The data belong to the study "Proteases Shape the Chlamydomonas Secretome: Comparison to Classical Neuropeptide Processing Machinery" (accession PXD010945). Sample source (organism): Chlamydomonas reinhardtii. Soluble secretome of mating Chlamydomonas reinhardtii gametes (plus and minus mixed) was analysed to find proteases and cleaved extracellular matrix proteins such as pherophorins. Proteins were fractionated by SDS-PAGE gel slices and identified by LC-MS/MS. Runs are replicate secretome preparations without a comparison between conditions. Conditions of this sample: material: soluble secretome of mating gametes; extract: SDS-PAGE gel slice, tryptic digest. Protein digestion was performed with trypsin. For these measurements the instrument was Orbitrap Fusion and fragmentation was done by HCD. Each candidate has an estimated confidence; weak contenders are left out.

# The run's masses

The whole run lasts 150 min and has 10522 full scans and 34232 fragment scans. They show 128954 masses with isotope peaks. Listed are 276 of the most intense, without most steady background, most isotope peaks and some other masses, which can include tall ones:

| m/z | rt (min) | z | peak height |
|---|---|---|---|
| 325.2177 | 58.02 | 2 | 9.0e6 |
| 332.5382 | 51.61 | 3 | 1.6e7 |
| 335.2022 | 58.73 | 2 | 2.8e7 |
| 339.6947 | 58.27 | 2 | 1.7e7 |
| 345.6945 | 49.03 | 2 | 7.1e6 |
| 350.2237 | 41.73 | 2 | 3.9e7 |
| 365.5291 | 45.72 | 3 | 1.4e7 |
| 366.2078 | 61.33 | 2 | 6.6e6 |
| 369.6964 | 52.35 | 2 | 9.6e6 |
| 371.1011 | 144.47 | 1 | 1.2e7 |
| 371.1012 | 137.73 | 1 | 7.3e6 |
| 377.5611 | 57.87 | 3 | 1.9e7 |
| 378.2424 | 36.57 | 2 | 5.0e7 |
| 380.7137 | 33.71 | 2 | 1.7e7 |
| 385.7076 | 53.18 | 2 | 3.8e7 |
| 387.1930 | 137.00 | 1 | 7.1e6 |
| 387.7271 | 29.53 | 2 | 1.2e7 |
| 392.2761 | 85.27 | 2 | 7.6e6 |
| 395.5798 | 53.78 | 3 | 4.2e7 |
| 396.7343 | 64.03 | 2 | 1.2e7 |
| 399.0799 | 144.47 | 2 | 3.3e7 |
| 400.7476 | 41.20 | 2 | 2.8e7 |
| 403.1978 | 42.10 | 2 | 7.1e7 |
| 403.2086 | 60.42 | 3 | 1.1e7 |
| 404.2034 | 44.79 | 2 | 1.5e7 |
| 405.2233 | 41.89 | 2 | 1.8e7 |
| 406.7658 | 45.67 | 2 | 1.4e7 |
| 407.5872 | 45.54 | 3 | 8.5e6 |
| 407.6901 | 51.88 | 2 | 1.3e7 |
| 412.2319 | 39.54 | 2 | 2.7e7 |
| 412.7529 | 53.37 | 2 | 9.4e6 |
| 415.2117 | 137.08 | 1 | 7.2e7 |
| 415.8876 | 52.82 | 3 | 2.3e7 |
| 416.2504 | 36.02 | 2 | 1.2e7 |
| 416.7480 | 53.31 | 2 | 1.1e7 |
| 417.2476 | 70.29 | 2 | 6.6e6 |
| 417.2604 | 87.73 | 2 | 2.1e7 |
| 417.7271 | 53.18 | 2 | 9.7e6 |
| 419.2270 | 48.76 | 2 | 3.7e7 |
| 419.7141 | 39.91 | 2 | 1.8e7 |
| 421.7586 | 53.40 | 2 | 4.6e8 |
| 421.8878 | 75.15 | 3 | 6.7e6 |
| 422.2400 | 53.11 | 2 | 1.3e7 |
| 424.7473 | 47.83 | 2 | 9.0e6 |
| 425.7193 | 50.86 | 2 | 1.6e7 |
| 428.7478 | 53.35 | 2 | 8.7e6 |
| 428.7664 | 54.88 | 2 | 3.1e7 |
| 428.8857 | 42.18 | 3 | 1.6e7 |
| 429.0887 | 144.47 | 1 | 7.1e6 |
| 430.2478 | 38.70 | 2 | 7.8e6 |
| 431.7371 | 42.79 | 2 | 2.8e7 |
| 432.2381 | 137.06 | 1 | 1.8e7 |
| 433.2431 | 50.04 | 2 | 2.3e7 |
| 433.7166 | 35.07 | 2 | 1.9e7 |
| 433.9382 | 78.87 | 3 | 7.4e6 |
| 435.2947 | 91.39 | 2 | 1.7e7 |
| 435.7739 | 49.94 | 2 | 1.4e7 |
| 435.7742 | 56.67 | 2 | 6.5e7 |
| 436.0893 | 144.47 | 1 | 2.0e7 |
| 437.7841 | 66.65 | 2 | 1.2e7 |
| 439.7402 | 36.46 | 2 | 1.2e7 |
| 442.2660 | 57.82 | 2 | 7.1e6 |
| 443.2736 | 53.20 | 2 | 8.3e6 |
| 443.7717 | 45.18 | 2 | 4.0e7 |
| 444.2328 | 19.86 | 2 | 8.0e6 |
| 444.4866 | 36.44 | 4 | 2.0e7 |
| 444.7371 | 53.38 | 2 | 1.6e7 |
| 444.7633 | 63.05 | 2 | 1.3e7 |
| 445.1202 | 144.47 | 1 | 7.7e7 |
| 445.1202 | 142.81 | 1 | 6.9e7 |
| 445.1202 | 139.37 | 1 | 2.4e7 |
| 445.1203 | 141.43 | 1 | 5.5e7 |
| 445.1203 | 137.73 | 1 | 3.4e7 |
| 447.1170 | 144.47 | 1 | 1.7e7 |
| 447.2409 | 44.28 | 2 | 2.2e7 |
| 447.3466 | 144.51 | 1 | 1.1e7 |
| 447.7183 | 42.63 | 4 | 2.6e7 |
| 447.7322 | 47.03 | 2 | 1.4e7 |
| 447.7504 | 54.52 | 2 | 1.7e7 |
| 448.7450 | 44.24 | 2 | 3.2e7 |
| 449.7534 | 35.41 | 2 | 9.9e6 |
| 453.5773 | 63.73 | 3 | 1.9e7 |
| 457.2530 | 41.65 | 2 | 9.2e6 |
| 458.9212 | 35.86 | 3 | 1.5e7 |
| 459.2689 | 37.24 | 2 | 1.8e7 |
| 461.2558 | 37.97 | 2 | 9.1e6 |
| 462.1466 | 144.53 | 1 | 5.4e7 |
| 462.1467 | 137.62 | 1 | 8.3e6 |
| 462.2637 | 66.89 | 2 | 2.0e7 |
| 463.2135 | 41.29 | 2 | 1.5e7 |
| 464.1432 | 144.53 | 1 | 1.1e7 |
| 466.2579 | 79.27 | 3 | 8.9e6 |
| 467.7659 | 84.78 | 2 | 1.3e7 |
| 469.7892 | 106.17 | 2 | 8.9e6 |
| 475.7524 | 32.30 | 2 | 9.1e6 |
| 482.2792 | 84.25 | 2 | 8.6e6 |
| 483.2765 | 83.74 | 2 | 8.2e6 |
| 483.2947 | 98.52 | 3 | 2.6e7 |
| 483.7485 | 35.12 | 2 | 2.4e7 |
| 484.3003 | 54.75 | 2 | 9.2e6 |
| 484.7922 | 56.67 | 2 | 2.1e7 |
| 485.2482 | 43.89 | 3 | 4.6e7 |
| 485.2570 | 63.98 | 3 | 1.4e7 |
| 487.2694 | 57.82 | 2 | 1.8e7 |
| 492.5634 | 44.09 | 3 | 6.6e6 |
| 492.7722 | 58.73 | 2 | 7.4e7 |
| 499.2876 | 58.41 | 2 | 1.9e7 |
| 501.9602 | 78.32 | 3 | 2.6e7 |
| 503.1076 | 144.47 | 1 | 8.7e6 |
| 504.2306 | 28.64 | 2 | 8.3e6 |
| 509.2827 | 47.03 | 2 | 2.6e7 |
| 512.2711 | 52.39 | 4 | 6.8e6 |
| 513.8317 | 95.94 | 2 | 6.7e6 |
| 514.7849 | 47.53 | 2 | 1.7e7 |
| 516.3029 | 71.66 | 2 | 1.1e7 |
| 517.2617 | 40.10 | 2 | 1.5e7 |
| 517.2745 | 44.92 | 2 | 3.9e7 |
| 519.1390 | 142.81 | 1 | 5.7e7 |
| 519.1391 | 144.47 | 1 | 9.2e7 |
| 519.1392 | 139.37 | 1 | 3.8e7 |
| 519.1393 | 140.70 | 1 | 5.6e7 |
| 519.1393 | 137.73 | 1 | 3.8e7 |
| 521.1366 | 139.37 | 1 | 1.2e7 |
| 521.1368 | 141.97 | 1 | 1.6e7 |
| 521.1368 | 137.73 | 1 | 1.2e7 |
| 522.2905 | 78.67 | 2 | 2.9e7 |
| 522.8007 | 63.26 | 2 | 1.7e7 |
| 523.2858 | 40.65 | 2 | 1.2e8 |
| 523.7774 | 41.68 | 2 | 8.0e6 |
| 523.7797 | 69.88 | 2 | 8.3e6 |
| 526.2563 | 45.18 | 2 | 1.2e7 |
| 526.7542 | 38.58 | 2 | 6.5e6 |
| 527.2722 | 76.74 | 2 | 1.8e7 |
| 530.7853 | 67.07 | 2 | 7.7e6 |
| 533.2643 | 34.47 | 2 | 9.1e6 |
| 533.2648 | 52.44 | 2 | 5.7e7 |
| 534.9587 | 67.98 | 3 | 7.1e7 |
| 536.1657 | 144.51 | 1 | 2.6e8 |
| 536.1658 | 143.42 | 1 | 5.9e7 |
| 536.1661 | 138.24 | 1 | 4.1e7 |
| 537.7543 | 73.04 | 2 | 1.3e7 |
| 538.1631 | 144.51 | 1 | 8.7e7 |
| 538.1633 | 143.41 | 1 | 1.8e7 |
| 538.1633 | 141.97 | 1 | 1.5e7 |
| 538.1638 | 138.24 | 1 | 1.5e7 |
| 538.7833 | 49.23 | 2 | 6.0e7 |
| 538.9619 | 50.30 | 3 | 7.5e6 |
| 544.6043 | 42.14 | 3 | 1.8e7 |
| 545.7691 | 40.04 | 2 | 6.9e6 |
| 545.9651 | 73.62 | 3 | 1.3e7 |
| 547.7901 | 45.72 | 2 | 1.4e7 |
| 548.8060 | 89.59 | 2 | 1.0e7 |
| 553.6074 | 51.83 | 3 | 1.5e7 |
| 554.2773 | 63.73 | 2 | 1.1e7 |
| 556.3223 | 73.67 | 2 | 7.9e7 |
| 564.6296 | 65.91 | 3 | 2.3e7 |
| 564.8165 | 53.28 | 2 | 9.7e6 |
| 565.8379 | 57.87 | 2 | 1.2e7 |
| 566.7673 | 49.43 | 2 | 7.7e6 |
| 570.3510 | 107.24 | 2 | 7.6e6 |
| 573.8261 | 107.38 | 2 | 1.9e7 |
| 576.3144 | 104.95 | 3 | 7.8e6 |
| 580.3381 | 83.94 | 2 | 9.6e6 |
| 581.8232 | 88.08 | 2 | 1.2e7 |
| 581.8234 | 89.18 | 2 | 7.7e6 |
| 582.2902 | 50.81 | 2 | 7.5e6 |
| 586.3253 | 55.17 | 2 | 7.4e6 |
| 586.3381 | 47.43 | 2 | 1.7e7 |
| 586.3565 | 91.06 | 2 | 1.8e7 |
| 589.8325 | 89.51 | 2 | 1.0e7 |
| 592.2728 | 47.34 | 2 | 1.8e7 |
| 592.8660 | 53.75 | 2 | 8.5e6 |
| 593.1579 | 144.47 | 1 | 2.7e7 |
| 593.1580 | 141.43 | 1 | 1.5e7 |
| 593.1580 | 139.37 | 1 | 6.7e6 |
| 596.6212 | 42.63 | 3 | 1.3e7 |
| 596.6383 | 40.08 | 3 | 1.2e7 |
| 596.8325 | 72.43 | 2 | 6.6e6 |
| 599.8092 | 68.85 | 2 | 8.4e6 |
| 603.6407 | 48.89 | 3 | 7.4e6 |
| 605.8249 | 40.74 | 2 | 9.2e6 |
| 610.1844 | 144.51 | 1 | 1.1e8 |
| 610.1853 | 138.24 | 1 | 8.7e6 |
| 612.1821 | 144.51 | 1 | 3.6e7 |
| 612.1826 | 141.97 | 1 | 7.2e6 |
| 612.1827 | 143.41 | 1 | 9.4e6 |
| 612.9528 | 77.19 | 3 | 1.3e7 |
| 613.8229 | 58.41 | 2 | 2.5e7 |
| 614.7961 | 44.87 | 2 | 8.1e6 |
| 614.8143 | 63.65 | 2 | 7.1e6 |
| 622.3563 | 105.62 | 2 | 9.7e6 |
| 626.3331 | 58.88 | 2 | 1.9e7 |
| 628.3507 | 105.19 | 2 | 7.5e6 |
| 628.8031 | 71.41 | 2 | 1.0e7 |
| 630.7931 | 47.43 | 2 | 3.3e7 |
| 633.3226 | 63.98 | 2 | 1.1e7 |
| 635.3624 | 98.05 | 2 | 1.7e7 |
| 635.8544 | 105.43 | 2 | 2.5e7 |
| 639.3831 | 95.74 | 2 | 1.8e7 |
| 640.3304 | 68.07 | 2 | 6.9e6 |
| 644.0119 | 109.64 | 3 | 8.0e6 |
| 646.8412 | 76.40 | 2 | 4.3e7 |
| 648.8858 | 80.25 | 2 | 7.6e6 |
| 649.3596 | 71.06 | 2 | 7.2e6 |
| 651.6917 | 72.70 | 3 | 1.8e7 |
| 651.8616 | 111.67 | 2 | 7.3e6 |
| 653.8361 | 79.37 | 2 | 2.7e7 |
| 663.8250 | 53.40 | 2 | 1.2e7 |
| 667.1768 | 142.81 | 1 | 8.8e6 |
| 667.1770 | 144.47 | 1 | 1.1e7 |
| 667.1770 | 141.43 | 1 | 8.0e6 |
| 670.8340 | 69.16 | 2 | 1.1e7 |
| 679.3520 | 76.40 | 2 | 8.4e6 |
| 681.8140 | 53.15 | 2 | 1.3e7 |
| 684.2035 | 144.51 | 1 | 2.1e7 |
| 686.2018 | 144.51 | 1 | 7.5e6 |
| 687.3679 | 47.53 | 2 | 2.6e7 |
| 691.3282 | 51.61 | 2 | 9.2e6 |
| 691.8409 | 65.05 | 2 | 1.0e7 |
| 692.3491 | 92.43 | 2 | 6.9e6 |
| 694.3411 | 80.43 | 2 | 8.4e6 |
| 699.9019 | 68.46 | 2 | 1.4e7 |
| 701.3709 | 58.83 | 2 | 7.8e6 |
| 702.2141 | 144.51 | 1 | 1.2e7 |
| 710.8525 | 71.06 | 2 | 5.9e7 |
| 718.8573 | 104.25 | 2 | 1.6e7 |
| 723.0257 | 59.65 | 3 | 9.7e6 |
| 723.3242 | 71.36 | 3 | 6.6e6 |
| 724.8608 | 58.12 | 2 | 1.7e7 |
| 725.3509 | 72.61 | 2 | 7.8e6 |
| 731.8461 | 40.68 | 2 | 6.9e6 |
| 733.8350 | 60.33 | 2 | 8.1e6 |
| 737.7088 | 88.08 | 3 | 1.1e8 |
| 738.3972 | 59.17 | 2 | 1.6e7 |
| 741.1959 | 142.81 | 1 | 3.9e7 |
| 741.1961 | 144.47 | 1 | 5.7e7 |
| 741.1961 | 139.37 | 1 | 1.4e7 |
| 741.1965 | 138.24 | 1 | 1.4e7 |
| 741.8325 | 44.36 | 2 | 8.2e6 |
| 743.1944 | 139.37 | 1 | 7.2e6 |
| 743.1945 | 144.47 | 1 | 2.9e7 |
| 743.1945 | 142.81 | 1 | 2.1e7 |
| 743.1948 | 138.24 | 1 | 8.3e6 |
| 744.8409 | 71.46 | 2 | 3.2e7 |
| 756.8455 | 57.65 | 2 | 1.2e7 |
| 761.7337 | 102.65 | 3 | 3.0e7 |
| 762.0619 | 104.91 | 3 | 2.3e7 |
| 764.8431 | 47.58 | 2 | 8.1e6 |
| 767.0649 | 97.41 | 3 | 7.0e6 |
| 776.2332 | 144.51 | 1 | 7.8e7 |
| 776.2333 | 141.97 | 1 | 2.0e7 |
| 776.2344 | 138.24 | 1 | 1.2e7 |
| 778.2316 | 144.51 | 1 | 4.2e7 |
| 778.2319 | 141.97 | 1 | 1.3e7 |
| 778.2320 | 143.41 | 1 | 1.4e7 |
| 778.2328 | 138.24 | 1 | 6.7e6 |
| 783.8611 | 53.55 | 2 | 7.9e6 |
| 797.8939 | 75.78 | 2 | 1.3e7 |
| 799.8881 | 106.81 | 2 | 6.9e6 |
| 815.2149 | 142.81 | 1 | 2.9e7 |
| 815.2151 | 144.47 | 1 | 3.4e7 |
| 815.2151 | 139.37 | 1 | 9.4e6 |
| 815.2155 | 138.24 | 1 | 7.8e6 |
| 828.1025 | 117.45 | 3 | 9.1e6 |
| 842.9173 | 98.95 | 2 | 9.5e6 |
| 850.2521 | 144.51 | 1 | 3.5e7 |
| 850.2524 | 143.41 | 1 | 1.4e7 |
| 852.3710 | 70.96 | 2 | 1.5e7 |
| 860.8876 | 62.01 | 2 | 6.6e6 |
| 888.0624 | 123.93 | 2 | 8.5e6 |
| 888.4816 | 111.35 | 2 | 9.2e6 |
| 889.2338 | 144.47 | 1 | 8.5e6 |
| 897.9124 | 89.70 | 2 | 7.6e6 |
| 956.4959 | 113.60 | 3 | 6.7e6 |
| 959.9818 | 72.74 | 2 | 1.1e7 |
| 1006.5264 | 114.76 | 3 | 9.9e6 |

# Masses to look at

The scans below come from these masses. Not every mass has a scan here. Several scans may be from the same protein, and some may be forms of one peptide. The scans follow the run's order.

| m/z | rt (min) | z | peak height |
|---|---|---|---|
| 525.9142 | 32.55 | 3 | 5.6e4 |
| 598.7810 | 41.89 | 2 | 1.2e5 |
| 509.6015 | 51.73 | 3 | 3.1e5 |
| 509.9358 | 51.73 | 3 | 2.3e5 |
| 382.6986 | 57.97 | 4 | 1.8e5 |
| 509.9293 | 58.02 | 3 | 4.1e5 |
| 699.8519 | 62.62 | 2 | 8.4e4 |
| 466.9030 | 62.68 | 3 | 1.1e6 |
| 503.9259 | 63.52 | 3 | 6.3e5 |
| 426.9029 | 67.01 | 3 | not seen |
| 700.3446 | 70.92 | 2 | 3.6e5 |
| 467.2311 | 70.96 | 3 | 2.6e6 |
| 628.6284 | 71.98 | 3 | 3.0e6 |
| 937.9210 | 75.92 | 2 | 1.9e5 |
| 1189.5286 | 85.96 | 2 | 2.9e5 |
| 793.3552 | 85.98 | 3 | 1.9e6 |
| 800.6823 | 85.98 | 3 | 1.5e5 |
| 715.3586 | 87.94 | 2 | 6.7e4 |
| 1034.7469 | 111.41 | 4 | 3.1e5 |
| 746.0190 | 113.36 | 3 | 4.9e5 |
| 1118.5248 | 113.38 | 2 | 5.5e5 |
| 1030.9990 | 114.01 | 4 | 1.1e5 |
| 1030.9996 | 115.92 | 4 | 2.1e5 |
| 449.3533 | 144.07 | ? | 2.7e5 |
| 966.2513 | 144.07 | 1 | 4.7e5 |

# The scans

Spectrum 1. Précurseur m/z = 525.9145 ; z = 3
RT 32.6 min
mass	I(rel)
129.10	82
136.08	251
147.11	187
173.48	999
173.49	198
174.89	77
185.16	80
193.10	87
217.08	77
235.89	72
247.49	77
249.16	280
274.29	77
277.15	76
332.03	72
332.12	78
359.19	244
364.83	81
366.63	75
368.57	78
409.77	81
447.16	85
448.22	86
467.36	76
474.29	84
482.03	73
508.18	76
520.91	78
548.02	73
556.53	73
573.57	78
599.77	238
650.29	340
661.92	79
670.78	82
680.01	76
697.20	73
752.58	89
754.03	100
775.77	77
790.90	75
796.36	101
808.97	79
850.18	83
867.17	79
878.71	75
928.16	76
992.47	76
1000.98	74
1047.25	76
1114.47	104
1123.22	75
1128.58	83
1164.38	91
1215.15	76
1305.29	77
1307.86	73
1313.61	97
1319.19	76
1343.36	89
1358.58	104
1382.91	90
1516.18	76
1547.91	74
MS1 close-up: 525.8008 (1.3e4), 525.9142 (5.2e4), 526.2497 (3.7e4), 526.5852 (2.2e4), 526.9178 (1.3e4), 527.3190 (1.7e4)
Likeliest peptide: LYTSESVNEGHPDK
Estimated probability: 0.90
From: S-adenosylmethionine synthase (METM, A8HYU5)
Assigned peaks: y1 147.11; y3 359.19; y7 796.36; y8++ 448.22; y11++ 599.77; y12++ 650.29; b2 277.15; y1-H2O 129.10; a2 249.16; Y immonium 136.08

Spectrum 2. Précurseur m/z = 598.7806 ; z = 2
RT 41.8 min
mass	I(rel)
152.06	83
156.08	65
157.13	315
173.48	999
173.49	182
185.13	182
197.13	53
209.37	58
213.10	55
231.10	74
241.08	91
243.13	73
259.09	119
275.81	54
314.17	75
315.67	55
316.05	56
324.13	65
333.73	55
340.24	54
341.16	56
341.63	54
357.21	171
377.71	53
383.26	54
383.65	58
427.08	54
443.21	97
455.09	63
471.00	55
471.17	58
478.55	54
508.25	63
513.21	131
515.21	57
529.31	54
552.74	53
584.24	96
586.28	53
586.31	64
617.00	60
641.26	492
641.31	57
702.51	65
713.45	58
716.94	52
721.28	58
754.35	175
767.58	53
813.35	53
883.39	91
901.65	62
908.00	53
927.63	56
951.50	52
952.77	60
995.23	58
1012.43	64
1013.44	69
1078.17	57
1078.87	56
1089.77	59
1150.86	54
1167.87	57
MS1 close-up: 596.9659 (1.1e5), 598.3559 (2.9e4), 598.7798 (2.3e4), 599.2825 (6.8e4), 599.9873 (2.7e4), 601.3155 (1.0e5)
Likeliest peptide: ALEEIGAGDQGH
Estimated probability: 0.99
From: S-adenosylmethionine synthase (METM, A8HYU5)
Assigned peaks: y1 156.08; y2 213.10; y3 341.16; y5 513.21; y6 584.24; y7 641.26; y8 754.35; y9 883.39; y10 1012.43; b2 185.13; b3 314.17; b4 443.21; y3-NH3 324.13; a2 157.13; y10 iso1 1013.44

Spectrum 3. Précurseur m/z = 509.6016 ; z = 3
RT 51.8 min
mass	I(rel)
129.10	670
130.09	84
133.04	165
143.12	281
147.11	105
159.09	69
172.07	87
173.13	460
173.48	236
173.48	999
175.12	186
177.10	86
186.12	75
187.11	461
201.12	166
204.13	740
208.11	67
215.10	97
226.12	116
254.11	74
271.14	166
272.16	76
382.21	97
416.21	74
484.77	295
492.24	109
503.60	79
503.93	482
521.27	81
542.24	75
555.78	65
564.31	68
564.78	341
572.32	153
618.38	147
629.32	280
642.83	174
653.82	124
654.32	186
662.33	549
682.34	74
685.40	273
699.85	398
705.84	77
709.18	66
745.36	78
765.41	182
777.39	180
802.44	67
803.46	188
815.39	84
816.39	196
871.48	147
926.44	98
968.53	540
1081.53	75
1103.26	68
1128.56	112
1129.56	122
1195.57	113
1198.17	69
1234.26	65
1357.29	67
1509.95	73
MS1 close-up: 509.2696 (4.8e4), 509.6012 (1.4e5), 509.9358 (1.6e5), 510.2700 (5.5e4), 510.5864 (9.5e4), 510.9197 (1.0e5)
Likeliest peptide: KNGVC[+57.0215]PWLRPDGK
Estimated probability: 0.99
From: S-adenosylmethionine synthase (METM, A8HYU5)
Assigned peaks: y1 147.11; y2 204.13; y4 416.21; y5 572.32; y6 685.40; y7 871.48; y8 968.53; y8++ 484.77; y9 1128.56; y9++ 564.78; y11++ 642.83; y12++ 699.85; b11++ 662.33; y1-H2O 129.10; y1-NH3 130.09; y2-H2O 186.12; y2-NH3 187.11; y9-H2O++ 555.78; b2-NH3 226.12; b4-NH3 382.21; b5-NH3 542.24; b11-NH3++ 653.82; b12-NH3++ 682.34; precursor-H2O+++ 503.60; precursor-NH3+++ 503.93; int. NG 172.07; int. NGV 271.14; int. PWLRPD 765.41; C(cam) immonium 133.04; W immonium 159.09; b11-NH3++ iso1 654.32; y9 iso1 1129.56

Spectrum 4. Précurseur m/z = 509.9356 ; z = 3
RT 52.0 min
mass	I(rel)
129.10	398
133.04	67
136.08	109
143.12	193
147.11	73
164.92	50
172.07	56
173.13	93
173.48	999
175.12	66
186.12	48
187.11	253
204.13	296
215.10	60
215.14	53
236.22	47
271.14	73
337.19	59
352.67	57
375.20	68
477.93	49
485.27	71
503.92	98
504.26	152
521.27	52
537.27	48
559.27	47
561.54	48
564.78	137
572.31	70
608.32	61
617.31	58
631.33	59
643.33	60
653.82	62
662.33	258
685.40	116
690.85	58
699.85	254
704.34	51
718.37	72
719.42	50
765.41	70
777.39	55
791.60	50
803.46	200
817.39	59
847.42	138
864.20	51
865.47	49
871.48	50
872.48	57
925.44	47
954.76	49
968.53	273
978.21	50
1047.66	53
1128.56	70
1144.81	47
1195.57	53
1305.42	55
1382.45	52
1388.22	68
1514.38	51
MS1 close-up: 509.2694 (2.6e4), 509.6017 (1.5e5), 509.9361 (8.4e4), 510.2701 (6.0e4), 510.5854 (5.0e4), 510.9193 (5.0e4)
Likeliest peptide: KNGVC[+57.0215]PWLRPDGK isolated at M+1
Estimated probability: 0.99
From: S-adenosylmethionine synthase (METM, A8HYU5)
Assigned peaks: y1 147.11; y2 204.13; y5 572.31; y6 685.40; y7 871.48; y8 968.53; y9 1128.56; y9++ 564.78; y12++ 699.85; b5 559.27; b11++ 662.33; b12++ 690.85; y1-H2O 129.10; y2-H2O 186.12; y2-NH3 187.11; b11-NH3++ 653.82; precursor-NH3+++ 503.92; int. NGV 271.14; int. PWLRPD 765.41; C(cam) immonium 133.04; precursor-NH3+++ iso1 504.26; y7 iso1 872.48

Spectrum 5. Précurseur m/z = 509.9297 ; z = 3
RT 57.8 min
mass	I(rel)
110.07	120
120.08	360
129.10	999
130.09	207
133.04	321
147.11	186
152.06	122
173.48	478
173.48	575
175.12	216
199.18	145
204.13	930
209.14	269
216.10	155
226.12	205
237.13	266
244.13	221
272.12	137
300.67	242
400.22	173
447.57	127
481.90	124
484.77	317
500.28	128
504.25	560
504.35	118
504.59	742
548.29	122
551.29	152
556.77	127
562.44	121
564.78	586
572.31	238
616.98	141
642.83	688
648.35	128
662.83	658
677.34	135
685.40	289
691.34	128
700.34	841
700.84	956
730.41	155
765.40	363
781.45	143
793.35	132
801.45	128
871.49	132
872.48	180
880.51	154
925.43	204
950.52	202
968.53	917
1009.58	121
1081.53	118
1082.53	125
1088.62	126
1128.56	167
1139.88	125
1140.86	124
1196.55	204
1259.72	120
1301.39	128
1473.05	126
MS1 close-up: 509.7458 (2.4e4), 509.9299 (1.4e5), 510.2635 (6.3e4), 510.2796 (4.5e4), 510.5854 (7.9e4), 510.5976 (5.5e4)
Relative to scan 3, this peptide measures about 0.98 Da heavier. Shared peaks include scan 3's y5, y6, y7, y8, y8++, y9, y9++ and y11++. Moved by the same mass, divided by the ion's charge: that scan's b11++ to 662.83, y12++ to 700.34.
Likeliest peptide: KN[+0.9840]GVC[+57.0215]PWLRPDGK
Estimated probability: 0.99
From: S-adenosylmethionine synthase (METM, A8HYU5)
Assigned peaks: y1 147.11; y2 204.13; y5 572.31; y6 685.40; y7 871.49; y8 968.53; y8++ 484.77; y9 1128.56; y9++ 564.78; y11++ 642.83; y12++ 700.34; b2 244.13; b4 400.22; b11++ 662.83; b12++ 691.34; y1-H2O 129.10; y1-NH3 130.09; y8-H2O 950.52; b2-H2O 226.12; precursor-NH3+++ 504.25; int. N[+0.9840]GV 272.12; int. PWLRPD 765.40; C(cam) immonium 133.04; precursor-NH3+++ iso1 504.59; y12++ iso1 700.84

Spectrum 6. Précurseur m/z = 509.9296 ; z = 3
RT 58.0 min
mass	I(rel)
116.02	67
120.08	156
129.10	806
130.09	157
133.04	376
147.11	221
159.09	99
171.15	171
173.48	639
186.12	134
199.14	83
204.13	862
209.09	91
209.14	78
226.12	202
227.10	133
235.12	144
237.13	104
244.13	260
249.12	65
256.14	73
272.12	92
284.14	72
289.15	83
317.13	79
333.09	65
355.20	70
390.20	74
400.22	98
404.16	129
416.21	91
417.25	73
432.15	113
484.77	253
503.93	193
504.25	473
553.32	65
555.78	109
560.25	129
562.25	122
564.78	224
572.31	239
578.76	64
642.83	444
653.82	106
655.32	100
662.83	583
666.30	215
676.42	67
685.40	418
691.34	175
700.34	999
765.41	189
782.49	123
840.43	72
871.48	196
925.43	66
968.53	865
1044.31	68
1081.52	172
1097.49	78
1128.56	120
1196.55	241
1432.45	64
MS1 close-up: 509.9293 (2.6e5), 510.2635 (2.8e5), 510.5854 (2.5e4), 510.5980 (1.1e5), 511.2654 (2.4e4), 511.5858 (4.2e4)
The same precursor as scan 5 and at about the same time. Shared peaks include that scan's y6, y7, y8, y8++, y9, y9++, y11++ and y12++.
Likeliest peptide: KN[+0.9840]GVC[+57.0215]PWLRPDGK
Estimated probability: 0.99
From: S-adenosylmethionine synthase (METM, A8HYU5)
Assigned peaks: y1 147.11; y2 204.13; y4 416.21; y5 572.31; y6 685.40; y7 871.48; y8 968.53; y8++ 484.77; y9 1128.56; y9++ 564.78; y11++ 642.83; y12++ 700.34; b2 244.13; b4 400.22; b5 560.25; b11++ 662.83; b12++ 691.34; y1-H2O 129.10; y1-NH3 130.09; y2-H2O 186.12; y9-H2O++ 555.78; b2-H2O 226.12; b2-NH3 227.10; b11-H2O++ 653.82; precursor-H2O+++ 503.93; precursor-NH3+++ 504.25; int. PW-CO 256.14; int. N[+0.9840]GV 272.12; int. PW 284.14; int. GVC[+57.0215] 317.13; int. N[+0.9840]GVC[+57.0215] 432.15; int. PWLR 553.32; int. PWLRPD 765.41; C(cam) immonium 133.04; W immonium 159.09

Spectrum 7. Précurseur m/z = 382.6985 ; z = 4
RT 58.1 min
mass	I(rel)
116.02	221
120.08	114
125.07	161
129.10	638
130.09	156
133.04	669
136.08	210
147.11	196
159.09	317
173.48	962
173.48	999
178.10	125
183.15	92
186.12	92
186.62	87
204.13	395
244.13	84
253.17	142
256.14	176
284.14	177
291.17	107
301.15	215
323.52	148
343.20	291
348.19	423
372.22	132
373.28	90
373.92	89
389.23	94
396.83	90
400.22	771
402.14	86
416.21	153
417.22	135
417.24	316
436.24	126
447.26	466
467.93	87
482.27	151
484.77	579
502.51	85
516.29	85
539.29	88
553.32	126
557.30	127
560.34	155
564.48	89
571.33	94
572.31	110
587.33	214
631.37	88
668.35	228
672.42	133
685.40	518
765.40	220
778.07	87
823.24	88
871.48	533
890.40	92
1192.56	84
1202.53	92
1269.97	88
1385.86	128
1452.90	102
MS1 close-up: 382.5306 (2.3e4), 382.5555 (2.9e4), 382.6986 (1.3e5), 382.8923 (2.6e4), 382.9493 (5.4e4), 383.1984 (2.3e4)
Same neutral mass as scan 6, at another charge and at about the same time. The peaks in common include that scan's b4, y1, y2, y4, y5, y6, y7 and y8++.
Likeliest peptide: KN[+0.9840]GVC[+57.0215]PWLRPDGK
Estimated probability: 0.99
From: S-adenosylmethionine synthase (METM, A8HYU5)
Assigned peaks: y1 147.11; y2 204.13; y4 416.21; y5 572.31; y6 685.40; y6++ 343.20; y7 871.48; y7++ 436.24; y7+++ 291.17; y8++ 484.77; y8+++ 323.52; b2 244.13; b3 301.15; b4 400.22; y1-H2O 129.10; y1-NH3 130.09; y2-H2O 186.12; a4 372.22; int. LRPD 482.27; int. PWLR 553.32; int. PWLRPD 765.40; C(cam) immonium 133.04; W immonium 159.09

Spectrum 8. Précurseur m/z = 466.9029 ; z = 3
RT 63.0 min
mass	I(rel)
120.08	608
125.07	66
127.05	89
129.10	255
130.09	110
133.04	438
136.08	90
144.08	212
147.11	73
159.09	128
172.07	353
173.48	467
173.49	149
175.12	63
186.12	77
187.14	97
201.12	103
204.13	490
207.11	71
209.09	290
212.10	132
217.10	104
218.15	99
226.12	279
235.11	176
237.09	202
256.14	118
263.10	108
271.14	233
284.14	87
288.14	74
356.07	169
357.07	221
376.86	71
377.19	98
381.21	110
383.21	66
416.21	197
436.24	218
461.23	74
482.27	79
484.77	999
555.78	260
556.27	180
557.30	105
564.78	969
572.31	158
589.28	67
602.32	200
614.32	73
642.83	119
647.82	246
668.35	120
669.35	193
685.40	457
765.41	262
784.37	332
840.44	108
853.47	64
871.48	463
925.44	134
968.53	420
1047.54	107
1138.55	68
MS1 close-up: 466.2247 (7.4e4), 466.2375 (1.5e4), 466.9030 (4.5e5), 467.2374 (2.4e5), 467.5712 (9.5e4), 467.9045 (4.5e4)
Relative to scan 3, the neutral mass is about 128.10 Da lighter. Shared peaks include that scan's y4, y5, y6, y7, y8, y8++, y9++ and y11++.
Likeliest peptide: NGVC[+57.0215]PWLRPDGK
Estimated probability: 0.99
From: S-adenosylmethionine synthase (METM, A8HYU5)
Assigned peaks: y1 147.11; y2 204.13; y4 416.21; y5 572.31; y6 685.40; y7 871.48; y7++ 436.24; y8 968.53; y8++ 484.77; y9++ 564.78; y9+++ 376.86; y10++ 614.32; y11++ 642.83; b2 172.07; b3 271.14; y1-H2O 129.10; y1-NH3 130.09; y2-H2O 186.12; y7-H2O 853.47; y9-H2O++ 555.78; y9-NH3++ 556.27; b10-H2O++ 589.28; a2 144.08; int. PW-CO 256.14; int. PW 284.14; int. LRPD 482.27; int. PWLRPD 765.41; C(cam) immonium 133.04; W immonium 159.09; y9+++ iso1 377.19

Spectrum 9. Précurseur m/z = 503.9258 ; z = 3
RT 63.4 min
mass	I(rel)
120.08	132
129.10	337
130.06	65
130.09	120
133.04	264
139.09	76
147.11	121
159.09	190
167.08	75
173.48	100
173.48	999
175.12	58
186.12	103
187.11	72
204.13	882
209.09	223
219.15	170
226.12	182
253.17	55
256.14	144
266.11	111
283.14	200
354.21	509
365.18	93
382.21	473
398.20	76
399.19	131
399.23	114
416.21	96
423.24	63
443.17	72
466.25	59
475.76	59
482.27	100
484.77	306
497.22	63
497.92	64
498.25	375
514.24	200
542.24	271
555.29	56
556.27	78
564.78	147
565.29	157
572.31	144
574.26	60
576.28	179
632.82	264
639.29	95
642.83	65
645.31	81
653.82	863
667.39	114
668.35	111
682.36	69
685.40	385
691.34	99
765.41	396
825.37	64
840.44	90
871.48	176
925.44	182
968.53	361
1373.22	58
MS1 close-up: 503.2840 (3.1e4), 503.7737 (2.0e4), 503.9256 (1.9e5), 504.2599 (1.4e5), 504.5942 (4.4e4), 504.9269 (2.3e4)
Relative to scan 3, this peptide measures about 17.03 Da lighter. The peaks in common include scan 3's y4, y5, y6, y7, y8, y8++, y9++ and y11++. Shifted by that mass, divided by the ion's charge: scan 3's b11++ to 653.82, y12++ to 691.34.
Likeliest peptide: KN[-17.0265]GVC[+57.0215]PWLRPDGK
Estimated probability: 0.75
From: S-adenosylmethionine synthase (METM, A8HYU5), if the peptide is right
Assigned peaks: y1 147.11; y2 204.13; y4 416.21; y5 572.31; y6 685.40; y7 871.48; y8 968.53; y8++ 484.77; y9++ 564.78; y11++ 642.83; y12++ 691.34; b2 226.12; b3 283.14; b4 382.21; b5 542.24; b6 639.29; b7 825.37; b11++ 653.82; y1-H2O 129.10; y1-NH3 130.09; y2-H2O 186.12; y2-NH3 187.11; y4-H2O 398.20; y4-NH3 399.19; y5-NH3 555.29; y6-H2O 667.39; y8-H2O++ 475.76; y9-NH3++ 556.27; b2-NH3 209.09; b3-NH3 266.11; b4-NH3 365.18; b11-NH3++ 645.31; a4 354.21; a5 514.24; precursor-H2O+++ 497.92; precursor-NH3+++ 498.25; int. LRPD 482.27; int. PWLRPD 765.41; C(cam) immonium 133.04; W immonium 159.09; y9++ iso1 565.29

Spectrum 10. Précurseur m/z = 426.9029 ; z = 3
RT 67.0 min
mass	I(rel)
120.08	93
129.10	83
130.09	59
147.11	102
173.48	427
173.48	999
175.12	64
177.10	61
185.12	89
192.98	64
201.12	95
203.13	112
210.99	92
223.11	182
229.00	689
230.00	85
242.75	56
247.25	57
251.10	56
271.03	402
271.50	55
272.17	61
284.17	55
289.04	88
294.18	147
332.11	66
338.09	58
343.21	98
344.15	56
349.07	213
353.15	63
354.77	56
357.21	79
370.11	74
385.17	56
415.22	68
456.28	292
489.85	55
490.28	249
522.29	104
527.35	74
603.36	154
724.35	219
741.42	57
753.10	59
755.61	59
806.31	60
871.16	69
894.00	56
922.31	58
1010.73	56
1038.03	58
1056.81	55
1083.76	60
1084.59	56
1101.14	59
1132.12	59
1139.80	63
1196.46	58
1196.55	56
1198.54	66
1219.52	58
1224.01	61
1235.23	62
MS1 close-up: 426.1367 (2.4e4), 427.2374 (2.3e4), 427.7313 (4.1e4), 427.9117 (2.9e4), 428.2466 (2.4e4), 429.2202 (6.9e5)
Likeliest peptide: no confident match

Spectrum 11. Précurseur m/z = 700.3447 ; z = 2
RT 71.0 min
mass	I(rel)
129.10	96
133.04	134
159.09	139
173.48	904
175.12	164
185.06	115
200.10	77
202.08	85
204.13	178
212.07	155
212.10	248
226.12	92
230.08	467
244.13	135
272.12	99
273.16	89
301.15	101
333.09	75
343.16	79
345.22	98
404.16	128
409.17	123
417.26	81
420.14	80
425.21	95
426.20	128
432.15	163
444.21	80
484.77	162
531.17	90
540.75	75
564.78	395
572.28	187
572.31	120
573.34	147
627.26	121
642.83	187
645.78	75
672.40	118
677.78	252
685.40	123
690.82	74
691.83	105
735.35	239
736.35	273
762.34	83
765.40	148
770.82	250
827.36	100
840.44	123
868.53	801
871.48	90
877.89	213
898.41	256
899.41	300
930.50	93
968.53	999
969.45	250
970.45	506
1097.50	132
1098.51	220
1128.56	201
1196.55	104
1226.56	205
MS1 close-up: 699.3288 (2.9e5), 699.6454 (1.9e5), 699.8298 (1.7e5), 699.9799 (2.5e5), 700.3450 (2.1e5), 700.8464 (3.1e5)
Relative to scan 8, the neutral mass is about 0.99 Da heavier. Shared peaks include scan 8's y2, y5, y6, y7, y8, y8++, y9++ and y11++. Moved by the same mass: scan 8's b3 to 272.12.
Likeliest peptide: N[+0.9840]GVC[+57.0215]PWLRPDGK
Estimated probability: 0.99
From: S-adenosylmethionine synthase (METM, A8HYU5)
Assigned peaks: y2 204.13; y5 572.31; y6 685.40; y7 871.48; y8 968.53; y8++ 484.77; y9 1128.56; y9++ 564.78; y11++ 642.83; b3 272.12; b4 432.15; b10 1196.55; y1-H2O 129.10; y3-H2O 301.15; a3 244.13; a4 404.16; precursor-NH3++ 691.83; int. PWLRPD 765.40; C(cam) immonium 133.04; W immonium 159.09

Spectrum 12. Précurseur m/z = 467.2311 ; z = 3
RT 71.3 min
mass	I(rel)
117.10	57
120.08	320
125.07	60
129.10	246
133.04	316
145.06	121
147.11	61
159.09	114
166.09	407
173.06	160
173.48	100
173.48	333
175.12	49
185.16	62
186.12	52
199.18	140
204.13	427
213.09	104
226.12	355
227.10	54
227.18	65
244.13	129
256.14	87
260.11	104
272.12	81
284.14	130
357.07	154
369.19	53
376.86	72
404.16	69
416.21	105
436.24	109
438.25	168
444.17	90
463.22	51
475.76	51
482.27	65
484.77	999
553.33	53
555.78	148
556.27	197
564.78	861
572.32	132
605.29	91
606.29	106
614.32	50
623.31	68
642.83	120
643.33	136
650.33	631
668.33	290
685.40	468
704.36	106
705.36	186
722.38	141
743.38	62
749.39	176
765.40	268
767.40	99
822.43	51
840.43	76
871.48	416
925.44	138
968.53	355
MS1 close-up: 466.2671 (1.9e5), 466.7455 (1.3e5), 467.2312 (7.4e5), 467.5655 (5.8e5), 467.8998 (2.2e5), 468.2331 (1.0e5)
The same neutral mass as scan 11, in a different charge state and at about the same time. Recurring here: scan 11's y2, y5, y6, y7, y8, y8++, y9++ and y11++.
Likeliest peptide: N[+0.9840]GVC[+57.0215]PWLRPDGK
Estimated probability: 0.98
From: S-adenosylmethionine synthase (METM, A8HYU5)
Assigned peaks: y1 147.11; y2 204.13; y4 416.21; y5 572.32; y6 685.40; y7 871.48; y7++ 436.24; y8 968.53; y8++ 484.77; y9++ 564.78; y9+++ 376.86; y10++ 614.32; y11++ 642.83; b2 173.06; b3 272.12; y1-H2O 129.10; y2-H2O 186.12; y8-H2O++ 475.76; y9-H2O++ 555.78; y9-NH3++ 556.27; a2 145.06; a3 244.13; int. PD 213.09; int. PW-CO 256.14; int. VC[+57.0215] 260.11; int. PW 284.14; int. RPD 369.19; int. C[+57.0215]PW 444.17; int. LRPD 482.27; int. PWLR 553.33; int. PWLRPD 765.40; C(cam) immonium 133.04; W immonium 159.09; y11++ iso1 643.33

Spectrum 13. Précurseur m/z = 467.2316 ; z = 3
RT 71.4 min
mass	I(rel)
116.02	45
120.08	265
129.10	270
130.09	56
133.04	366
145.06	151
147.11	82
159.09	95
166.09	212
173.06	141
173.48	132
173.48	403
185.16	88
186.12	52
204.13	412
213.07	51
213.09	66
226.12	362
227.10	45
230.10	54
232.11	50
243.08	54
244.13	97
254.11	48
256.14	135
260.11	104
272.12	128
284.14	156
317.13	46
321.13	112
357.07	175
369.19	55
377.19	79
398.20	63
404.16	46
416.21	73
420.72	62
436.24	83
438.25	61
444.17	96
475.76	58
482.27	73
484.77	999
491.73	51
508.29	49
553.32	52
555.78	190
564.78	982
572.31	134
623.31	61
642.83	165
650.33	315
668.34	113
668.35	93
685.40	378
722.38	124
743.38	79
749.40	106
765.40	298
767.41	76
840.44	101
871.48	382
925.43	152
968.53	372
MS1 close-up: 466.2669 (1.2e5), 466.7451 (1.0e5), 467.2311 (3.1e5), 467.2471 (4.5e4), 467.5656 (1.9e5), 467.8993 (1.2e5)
Same precursor as scan 12 and at about the same time. Recurring here: that scan's y5, y6, y7, y7++, y8, y8++, y9++ and y11++.
Likeliest peptide: N[+0.9840]GVC[+57.0215]PWLRPDGK
Estimated probability: 0.99
From: S-adenosylmethionine synthase (METM, A8HYU5)
Assigned peaks: y1 147.11; y2 204.13; y4 416.21; y5 572.31; y6 685.40; y7 871.48; y7++ 436.24; y8 968.53; y8++ 484.77; y9++ 564.78; y11++ 642.83; b2 173.06; b3 272.12; y1-H2O 129.10; y1-NH3 130.09; y2-H2O 186.12; y4-H2O 398.20; y8-H2O++ 475.76; y9-H2O++ 555.78; b3-H2O 254.11; a2 145.06; a3 244.13; int. PD 213.09; int. VC[+57.0215]-CO 232.11; int. PW-CO 256.14; int. VC[+57.0215] 260.11; int. PW 284.14; int. GVC[+57.0215] 317.13; int. RPD 369.19; int. C[+57.0215]PW 444.17; int. LRPD 482.27; int. PWLR 553.32; int. PWLRPD 765.40; C(cam) immonium 133.04; W immonium 159.09

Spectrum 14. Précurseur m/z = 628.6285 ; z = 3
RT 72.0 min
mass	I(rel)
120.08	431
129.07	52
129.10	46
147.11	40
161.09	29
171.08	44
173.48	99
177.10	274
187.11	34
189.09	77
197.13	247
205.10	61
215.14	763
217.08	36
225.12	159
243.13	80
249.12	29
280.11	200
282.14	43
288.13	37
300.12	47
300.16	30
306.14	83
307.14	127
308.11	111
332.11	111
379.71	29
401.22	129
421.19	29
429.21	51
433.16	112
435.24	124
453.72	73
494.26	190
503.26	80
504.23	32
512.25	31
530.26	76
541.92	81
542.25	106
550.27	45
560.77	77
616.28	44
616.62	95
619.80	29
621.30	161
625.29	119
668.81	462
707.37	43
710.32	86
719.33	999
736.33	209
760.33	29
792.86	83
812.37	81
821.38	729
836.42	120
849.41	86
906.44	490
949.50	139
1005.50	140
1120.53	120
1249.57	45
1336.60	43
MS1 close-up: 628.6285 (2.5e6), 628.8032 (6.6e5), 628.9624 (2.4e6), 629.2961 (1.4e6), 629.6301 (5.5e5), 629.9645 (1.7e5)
Likeliest peptide: EIGFTSEDVGLDADKC[+57.0215]K
Estimated probability: 0.99
From: S-adenosylmethionine synthase (METM, A8HYU5)
Assigned peaks: y1 147.11; y2 307.14; y3 435.24; y4 550.27; y5 621.30; y6 736.33; y7 849.41; y8 906.44; y8++ 453.72; y9 1005.50; y9++ 503.26; y10 1120.53; y10++ 560.77; y11 1249.57; y11++ 625.29; y12 1336.60; y12++ 668.81; y13++ 719.33; y14++ 792.86; y15++ 821.38; b2 243.13; b3 300.16; y1-H2O 129.10; y11-H2O++ 616.28; y13-H2O++ 710.32; y15-H2O++ 812.37; b2-H2O 225.12; b3-H2O 282.14; b4-H2O 429.21; b5-H2O 530.26; a2 215.14; int. TS-CO 161.09; int. TS-H2O 171.08; int. GF-CO 177.10; int. TS 189.09; int. GF 205.10; int. SE 217.08; int. FT 249.12; int. GFT-H2O 288.13; int. GFT 306.14; int. SED 332.11; int. TSED 433.16; F immonium 120.08

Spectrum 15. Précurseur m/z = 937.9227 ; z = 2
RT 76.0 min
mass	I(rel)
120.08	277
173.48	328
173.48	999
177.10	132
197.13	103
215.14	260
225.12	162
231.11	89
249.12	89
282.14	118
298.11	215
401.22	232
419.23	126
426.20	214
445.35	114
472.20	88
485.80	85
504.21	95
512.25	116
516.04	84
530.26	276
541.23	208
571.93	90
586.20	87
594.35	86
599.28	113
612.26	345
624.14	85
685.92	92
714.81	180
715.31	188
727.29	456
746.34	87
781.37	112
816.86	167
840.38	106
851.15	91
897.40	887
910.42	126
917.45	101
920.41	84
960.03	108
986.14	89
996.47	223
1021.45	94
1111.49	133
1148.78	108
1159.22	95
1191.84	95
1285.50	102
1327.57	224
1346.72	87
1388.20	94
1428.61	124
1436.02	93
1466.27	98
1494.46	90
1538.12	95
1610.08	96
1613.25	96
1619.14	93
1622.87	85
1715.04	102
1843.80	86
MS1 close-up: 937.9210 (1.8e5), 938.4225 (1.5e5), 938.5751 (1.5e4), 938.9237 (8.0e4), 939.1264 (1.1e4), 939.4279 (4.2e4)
Compared with scan 14, this peptide measures about 9.03 Da lighter. Moved by the same mass: that scan's y2 to 298.11, y3 to 426.20, y4 to 541.23, y5 to 612.26, y6 to 727.29.
Likeliest peptide: EIGFTSEDVGLDADKC[+47.9847]K
Estimated probability: 0.90
From: S-adenosylmethionine synthase (METM, A8HYU5)
Assigned peaks: y2 298.11; y3 426.20; y4 541.23; y5 612.26; y6 727.29; y7 840.38; y8 897.40; y9 996.47; y10 1111.49; y12 1327.57; y13 1428.61; y13++ 714.81; y15++ 816.86; b2-H2O 225.12; b3-H2O 282.14; b5-H2O 530.26; b7-H2O 746.34; a2 215.14; int. FT-H2O 231.11; int. FT 249.12; int. IGFT 419.23; F immonium 120.08; y13++ iso1 715.31

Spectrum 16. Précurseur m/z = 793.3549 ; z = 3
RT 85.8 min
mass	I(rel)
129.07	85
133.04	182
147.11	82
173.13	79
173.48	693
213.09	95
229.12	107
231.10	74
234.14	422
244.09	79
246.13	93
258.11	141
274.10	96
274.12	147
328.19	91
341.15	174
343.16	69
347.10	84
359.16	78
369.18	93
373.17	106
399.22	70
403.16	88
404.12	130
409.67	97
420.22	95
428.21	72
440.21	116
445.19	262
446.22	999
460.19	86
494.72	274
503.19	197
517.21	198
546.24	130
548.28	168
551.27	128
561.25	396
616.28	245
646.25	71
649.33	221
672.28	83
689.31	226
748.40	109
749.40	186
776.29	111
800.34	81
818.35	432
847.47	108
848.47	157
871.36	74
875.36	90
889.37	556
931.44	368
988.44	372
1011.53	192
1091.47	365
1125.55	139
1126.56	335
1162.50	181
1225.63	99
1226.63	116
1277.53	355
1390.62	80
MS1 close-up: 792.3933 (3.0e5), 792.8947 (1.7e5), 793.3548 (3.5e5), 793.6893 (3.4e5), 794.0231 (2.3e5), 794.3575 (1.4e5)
Likeliest peptide: IC[+57.0215]DQVSDAVLDAC[+57.0215]LEQDPDSK
Estimated probability: 0.99
From: S-adenosylmethionine synthase (METM, A8HYU5)
Assigned peaks: y1 147.11; y2 234.14; y4 446.22; y5 561.25; y6 689.31; y7 818.35; y8 931.44; y9 1091.47; y9++ 546.24; y10 1162.50; y11 1277.53; y12 1390.62; b2 274.12; b4 517.21; b5 616.28; b8 889.37; b9 988.44; y4-H2O 428.21; y6-NH3 672.28; b8-H2O 871.36; a2 246.13; int. DP 213.09; int. LD 229.12; int. DQ 244.09; int. SDA 274.10; int. VLD 328.19; int. QDP 341.15; int. DQV 343.16; int. DAC[+57.0215] 347.10; int. VSDA 373.17; int. DAVL 399.22; int. C[+57.0215]LE 403.16; int. C[+57.0215]DQ 404.12; int. LDAC[+57.0215] 460.19; int. C[+57.0215]DQV 503.19; C(cam) immonium 133.04
Probably co-isolated: AGETVDYVVTGAWSK/2 at m/z 791.89, with b2 129.07; b3 258.11; b4 359.16; y3 420.22; y5 548.28; y6 649.33; y7 748.40; y8 847.47; y10 1125.55

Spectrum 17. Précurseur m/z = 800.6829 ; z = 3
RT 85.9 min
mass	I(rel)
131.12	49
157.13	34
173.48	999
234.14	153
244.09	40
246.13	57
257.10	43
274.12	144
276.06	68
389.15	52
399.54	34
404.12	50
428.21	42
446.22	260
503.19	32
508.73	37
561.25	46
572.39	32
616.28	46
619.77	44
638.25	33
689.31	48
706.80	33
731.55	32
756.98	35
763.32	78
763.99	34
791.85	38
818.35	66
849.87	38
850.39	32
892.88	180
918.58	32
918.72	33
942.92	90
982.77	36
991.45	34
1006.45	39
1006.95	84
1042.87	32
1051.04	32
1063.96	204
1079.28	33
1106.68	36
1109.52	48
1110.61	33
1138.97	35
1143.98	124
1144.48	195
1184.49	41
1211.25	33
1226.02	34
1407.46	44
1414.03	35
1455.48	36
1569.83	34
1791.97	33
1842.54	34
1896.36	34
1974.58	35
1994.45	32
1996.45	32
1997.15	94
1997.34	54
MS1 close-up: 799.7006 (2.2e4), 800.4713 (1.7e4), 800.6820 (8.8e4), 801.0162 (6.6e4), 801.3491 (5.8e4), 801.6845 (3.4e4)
Against scan 16, this peptide measures about 21.98 Da heavier. Recurring here: scan 16's b2, b5, y2, y4, y5 and y6.
Likeliest peptide: IC[+57.0215]DQVSDAVLDAC[+57.0215]LEQDPDSK and a sodium ion in place of a proton (+21.982 Da), position not fixed by the fragments
Estimated probability: 0.90
From: S-adenosylmethionine synthase (METM, A8HYU5)
Assigned peaks: y2 234.14; y4 446.22; y5 561.25; y6 689.31; y12++ 706.80; y14++ 791.85; y16++ 892.88; y18++ 1006.45; y19++ 1063.96; y20++ 1143.98; b2 274.12; b3 389.15; b5 616.28; y4-H2O 428.21; a2 246.13; int. C[+57.0215]DQ 404.12; int. C[+57.0215]DQV 503.19; y18++ iso1 1006.95; y20++ iso1 1144.48

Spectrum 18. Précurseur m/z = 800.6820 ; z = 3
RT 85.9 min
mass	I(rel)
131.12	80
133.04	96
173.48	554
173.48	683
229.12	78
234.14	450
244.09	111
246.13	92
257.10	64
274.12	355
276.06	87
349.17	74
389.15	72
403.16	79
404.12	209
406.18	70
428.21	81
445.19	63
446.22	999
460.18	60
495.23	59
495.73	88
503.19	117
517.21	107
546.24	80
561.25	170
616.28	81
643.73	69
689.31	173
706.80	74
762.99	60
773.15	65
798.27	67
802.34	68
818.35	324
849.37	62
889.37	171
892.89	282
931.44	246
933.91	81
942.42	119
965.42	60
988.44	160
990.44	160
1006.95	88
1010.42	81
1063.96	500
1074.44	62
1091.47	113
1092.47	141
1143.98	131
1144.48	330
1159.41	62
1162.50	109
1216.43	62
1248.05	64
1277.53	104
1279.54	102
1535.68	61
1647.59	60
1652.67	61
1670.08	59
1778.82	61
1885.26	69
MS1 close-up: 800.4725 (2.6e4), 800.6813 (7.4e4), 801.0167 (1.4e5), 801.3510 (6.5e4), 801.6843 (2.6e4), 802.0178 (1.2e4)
The same precursor as scan 17 and at about the same time. The peaks in common include scan 17's y2, y4, y5, y6, y12++, y16++, y19++ and y20++.
Likeliest peptide: IC[+57.0215]DQVSDAVLDAC[+57.0215]LEQDPDSK with a sodium ion in place of a proton (+21.982 Da) (unlocalised)
Estimated probability: 0.90
From: S-adenosylmethionine synthase (METM, A8HYU5)
Assigned peaks: y2 234.14; y3 349.17; y4 446.22; y5 561.25; y6 689.31; y7 818.35; y8 931.44; y9 1091.47; y9++ 546.24; y10 1162.50; y12++ 706.80; y15++ 849.37; y16++ 892.89; y17++ 942.42; y19++ 1063.96; y20++ 1143.98; y20+++ 762.99; b2 274.12; b3 389.15; b4 517.21; b5 616.28; b8 889.37; b9 988.44; y4-H2O 428.21; y9-NH3 1074.44; y17-NH3++ 933.91; a2 246.13; int. DQ 244.09; int. C[+57.0215]D 276.06; int. C[+57.0215]LE 403.16; int. C[+57.0215]DQ 404.12; int. C[+57.0215]DQV 503.19; C(cam) immonium 133.04; y9 iso1 1092.47; y20++ iso1 1144.48

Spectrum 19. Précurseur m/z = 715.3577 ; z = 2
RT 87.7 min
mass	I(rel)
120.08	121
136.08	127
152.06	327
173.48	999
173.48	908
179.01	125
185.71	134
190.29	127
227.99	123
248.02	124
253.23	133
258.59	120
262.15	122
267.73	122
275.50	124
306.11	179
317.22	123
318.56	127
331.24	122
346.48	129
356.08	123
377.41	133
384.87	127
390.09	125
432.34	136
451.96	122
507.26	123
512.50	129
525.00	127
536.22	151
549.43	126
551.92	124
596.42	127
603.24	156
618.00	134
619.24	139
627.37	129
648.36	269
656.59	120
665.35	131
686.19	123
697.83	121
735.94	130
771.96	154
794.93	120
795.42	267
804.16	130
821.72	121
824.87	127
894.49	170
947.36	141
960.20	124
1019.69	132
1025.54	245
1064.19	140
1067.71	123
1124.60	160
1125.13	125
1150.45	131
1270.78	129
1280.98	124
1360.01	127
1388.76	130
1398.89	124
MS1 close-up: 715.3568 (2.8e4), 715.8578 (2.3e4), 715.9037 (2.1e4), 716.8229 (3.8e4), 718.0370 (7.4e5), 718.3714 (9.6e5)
Likeliest peptide: TGM[+15.9949]VMVFGEITTK
Estimated probability: 0.90
From: S-adenosylmethionine synthase (METM, A8HYU5)
Assigned peaks: y6 648.36; y7 795.42; y8 894.49; y9 1025.54; y10 1124.60; b3 306.11; b5 536.22; F immonium 120.08

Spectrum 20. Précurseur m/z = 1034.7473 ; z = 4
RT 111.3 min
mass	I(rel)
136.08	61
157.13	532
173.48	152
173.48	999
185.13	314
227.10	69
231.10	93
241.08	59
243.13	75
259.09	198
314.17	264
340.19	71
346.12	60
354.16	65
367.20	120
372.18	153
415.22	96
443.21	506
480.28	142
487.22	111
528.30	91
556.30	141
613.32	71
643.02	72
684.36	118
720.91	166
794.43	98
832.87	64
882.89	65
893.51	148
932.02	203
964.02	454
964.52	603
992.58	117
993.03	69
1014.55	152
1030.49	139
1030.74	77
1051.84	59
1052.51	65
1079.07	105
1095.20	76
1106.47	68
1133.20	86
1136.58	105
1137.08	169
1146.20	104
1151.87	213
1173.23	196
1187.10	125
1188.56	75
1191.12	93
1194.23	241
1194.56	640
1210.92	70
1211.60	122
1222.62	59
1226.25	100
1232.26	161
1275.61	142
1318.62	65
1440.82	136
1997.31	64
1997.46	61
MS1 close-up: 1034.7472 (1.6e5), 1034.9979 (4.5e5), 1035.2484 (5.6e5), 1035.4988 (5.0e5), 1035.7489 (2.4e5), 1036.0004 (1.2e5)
Against scan 2, this peptide measures about 2939.41 Da heavier. Shared peaks include scan 2's b2, b3 and b4.
Likeliest peptide: ALEEIGAGDQGHM[+15.9949]FGYATDETPELM[+15.9949]PLTHVLATQLGYK
Estimated probability: 0.90
From: S-adenosylmethionine synthase (METM, A8HYU5)
Assigned peaks: y3 367.20; y4 480.28; y8 893.51; y9 992.58; y13 1440.82; y13++ 720.91; y14++ 794.43; y17++ 964.02; y17+++ 643.02; y18++ 1014.55; y19++ 1079.07; y20++ 1136.58; y21++ 1187.10; y22++ 1222.62; y33+++ 1194.23; b2 185.13; b3 314.17; b4 443.21; b5 556.30; b6 613.32; b7 684.36; y17-CH4SO++ 932.02; a2 157.13; a4 415.22; a5 528.30; precursor-NH3++++ 1030.49; int. PE 227.10; int. ET 231.10; int. EE-H2O 241.08; int. LE 243.13; int. EE 259.09; int. PEL 340.19; int. TDE 346.12; int. LEE-H2O 354.16; int. LEE 372.18; int. PELM[+15.9949] 487.22; Y immonium 136.08; y17++ iso1 964.52; precursor-NH3++++ iso1 1030.74; y20++ iso1 1137.08; y33+++ iso1 1194.56

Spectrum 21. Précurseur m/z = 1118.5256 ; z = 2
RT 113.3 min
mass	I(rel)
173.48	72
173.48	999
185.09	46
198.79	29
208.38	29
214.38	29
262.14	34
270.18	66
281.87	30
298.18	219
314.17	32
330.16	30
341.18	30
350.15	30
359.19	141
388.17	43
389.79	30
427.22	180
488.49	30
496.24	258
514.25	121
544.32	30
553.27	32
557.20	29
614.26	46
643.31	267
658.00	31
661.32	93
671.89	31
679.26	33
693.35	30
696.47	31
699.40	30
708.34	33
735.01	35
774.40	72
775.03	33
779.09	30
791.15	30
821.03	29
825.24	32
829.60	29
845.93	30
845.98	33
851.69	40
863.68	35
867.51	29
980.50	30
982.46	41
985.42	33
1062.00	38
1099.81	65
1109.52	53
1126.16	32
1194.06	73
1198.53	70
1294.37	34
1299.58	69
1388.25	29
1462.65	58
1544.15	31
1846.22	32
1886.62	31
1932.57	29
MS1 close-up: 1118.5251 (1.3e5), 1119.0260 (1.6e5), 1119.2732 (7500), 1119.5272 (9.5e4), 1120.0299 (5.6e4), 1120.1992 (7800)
Likeliest peptide: [+42.0106]-AALESFLYTSESVNEGHPDK
Estimated probability: 0.99
From: S-adenosylmethionine synthase (METM, A8HYU5)
Assigned peaks: y2 262.14; y3 359.19; y5 553.27; y9 982.46; y11 1198.53; y12 1299.58; y13 1462.65; y19++ 1062.00; b2 185.09; b3 298.18; b4 427.22; b5 514.25; b6 661.32; b7 774.40; y3-H2O 341.18; b5-H2O 496.24; b6-H2O 643.31; a3 270.18; precursor-H2O++ 1109.52; int. ALE 314.17; int. LES 330.16; int. HPD 350.15

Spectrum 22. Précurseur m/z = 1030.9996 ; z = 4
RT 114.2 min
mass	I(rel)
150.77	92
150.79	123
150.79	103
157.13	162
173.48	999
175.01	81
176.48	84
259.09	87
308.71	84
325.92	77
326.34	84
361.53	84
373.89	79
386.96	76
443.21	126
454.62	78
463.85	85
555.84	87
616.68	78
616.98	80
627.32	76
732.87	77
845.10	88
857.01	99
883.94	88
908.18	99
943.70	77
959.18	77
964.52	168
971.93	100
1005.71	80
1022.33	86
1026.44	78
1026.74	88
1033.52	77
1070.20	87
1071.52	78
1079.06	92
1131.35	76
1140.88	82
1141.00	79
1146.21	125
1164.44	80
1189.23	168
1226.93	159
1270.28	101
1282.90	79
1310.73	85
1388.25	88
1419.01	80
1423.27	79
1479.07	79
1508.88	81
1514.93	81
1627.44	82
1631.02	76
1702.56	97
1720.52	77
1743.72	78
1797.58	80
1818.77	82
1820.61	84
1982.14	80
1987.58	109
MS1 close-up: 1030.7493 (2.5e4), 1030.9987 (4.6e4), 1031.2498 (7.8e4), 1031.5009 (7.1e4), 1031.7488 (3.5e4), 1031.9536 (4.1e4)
Likeliest peptide: ALEEIGAGDQGHMFGYATDETPELM[+15.9949]PLTHVLATQLGYK isolated at M+1
Estimated probability: 0.30
From: S-adenosylmethionine synthase (METM, A8HYU5), if the peptide is right
Assigned peaks: y19++ 1079.06; y31+++ 1146.21; b4 443.21; a2 157.13

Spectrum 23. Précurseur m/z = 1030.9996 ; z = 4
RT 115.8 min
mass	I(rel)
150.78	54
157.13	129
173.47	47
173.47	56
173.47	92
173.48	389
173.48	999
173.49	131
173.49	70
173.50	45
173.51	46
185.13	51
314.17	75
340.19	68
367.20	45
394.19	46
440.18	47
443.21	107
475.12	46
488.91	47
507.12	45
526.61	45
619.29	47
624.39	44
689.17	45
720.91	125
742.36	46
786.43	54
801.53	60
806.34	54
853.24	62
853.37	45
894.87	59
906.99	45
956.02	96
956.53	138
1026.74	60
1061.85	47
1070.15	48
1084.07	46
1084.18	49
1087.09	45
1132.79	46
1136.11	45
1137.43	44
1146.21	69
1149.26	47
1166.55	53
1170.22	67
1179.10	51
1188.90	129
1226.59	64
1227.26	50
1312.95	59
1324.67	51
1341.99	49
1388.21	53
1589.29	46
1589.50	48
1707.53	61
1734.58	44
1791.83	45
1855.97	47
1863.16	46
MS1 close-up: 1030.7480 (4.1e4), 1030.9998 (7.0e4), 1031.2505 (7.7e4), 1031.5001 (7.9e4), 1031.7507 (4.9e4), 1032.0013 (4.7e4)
Likeliest peptide: ALEEIGAGDQGHM[+15.9949]FGYATDETPELMPLTHVLATQLGYK isolated at M+1
Estimated probability: 0.90
From: S-adenosylmethionine synthase (METM, A8HYU5)
Assigned peaks: y3 367.20; y13++ 720.91; y14++ 786.43; y17++ 956.02; y21++ 1179.10; y24++ 1324.67; y31+++ 1146.21; y33+++ 1188.90; y34+++ 1226.59; b2 185.13; b3 314.17; b4 443.21; a2 157.13; int. PEL 340.19; y17++ iso1 956.53

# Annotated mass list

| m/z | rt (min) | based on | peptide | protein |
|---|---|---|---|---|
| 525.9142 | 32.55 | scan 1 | LYTSESVNEGHPDK | METM |
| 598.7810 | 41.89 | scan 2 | ALEEIGAGDQGH | METM |
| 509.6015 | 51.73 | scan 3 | KNGVC[+57.0215]PWLRPDGK | METM |
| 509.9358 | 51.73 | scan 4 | KNGVC[+57.0215]PWLRPDGK isolated at M+1 | METM |
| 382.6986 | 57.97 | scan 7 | KN[+0.9840]GVC[+57.0215]PWLRPDGK | METM |
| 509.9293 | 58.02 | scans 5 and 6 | KN[+0.9840]GVC[+57.0215]PWLRPDGK | METM |
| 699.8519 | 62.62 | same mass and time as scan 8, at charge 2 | NGVC[+57.0215]PWLRPDGK | METM |
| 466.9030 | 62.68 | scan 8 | NGVC[+57.0215]PWLRPDGK | METM |
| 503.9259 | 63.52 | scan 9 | KN[-17.0265]GVC[+57.0215]PWLRPDGK (uncertain) | METM, if the peptide is right |
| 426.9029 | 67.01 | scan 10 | unknown | - |
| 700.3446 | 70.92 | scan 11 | N[+0.9840]GVC[+57.0215]PWLRPDGK | METM |
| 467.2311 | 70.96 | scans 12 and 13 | N[+0.9840]GVC[+57.0215]PWLRPDGK | METM |
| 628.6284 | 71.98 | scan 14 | EIGFTSEDVGLDADKC[+57.0215]K | METM |
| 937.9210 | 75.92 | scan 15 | EIGFTSEDVGLDADKC[+47.9847]K | METM |
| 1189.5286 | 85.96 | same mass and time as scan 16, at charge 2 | IC[+57.0215]DQVSDAVLDAC[+57.0215]LEQDPDSK | METM |
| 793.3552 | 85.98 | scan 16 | IC[+57.0215]DQVSDAVLDAC[+57.0215]LEQDPDSK | METM |
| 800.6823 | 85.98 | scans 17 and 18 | IC[+57.0215]DQVSDAVLDAC[+57.0215]LEQDPDSK and a sodium ion in place of a proton (+21.982 Da), position not fixed by the fragments | METM |
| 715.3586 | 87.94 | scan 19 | TGM[+15.9949]VMVFGEITTK | METM |
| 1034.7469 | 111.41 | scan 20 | ALEEIGAGDQGHM[+15.9949]FGYATDETPELM[+15.9949]PLTHVLATQLGYK | METM |
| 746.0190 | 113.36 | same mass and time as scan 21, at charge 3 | [+42.0106]-AALESFLYTSESVNEGHPDK | METM |
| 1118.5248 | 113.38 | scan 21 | [+42.0106]-AALESFLYTSESVNEGHPDK | METM |
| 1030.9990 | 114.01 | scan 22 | ALEEIGAGDQGHMFGYATDETPELM[+15.9949]PLTHVLATQLGYK isolated at M+1 (only a guess) | METM, if the peptide is right |
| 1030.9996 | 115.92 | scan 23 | ALEEIGAGDQGHM[+15.9949]FGYATDETPELMPLTHVLATQLGYK isolated at M+1 | METM |
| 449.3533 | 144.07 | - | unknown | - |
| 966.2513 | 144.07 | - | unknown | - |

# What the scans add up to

- Scans 1, 2, 3, 4, 5, 6, 7, 8, 11, 12, 13, 14, 15, 16, 17, 18, 19, 20, 21 and 23: 9 peptides of S-adenosylmethionine synthase (METM, A8HYU5). These scans cover residues 2-42, 51-63, 78-94, 117-154 and 160-172 of its 390 residues. Scans 9 and 22 may belong here too.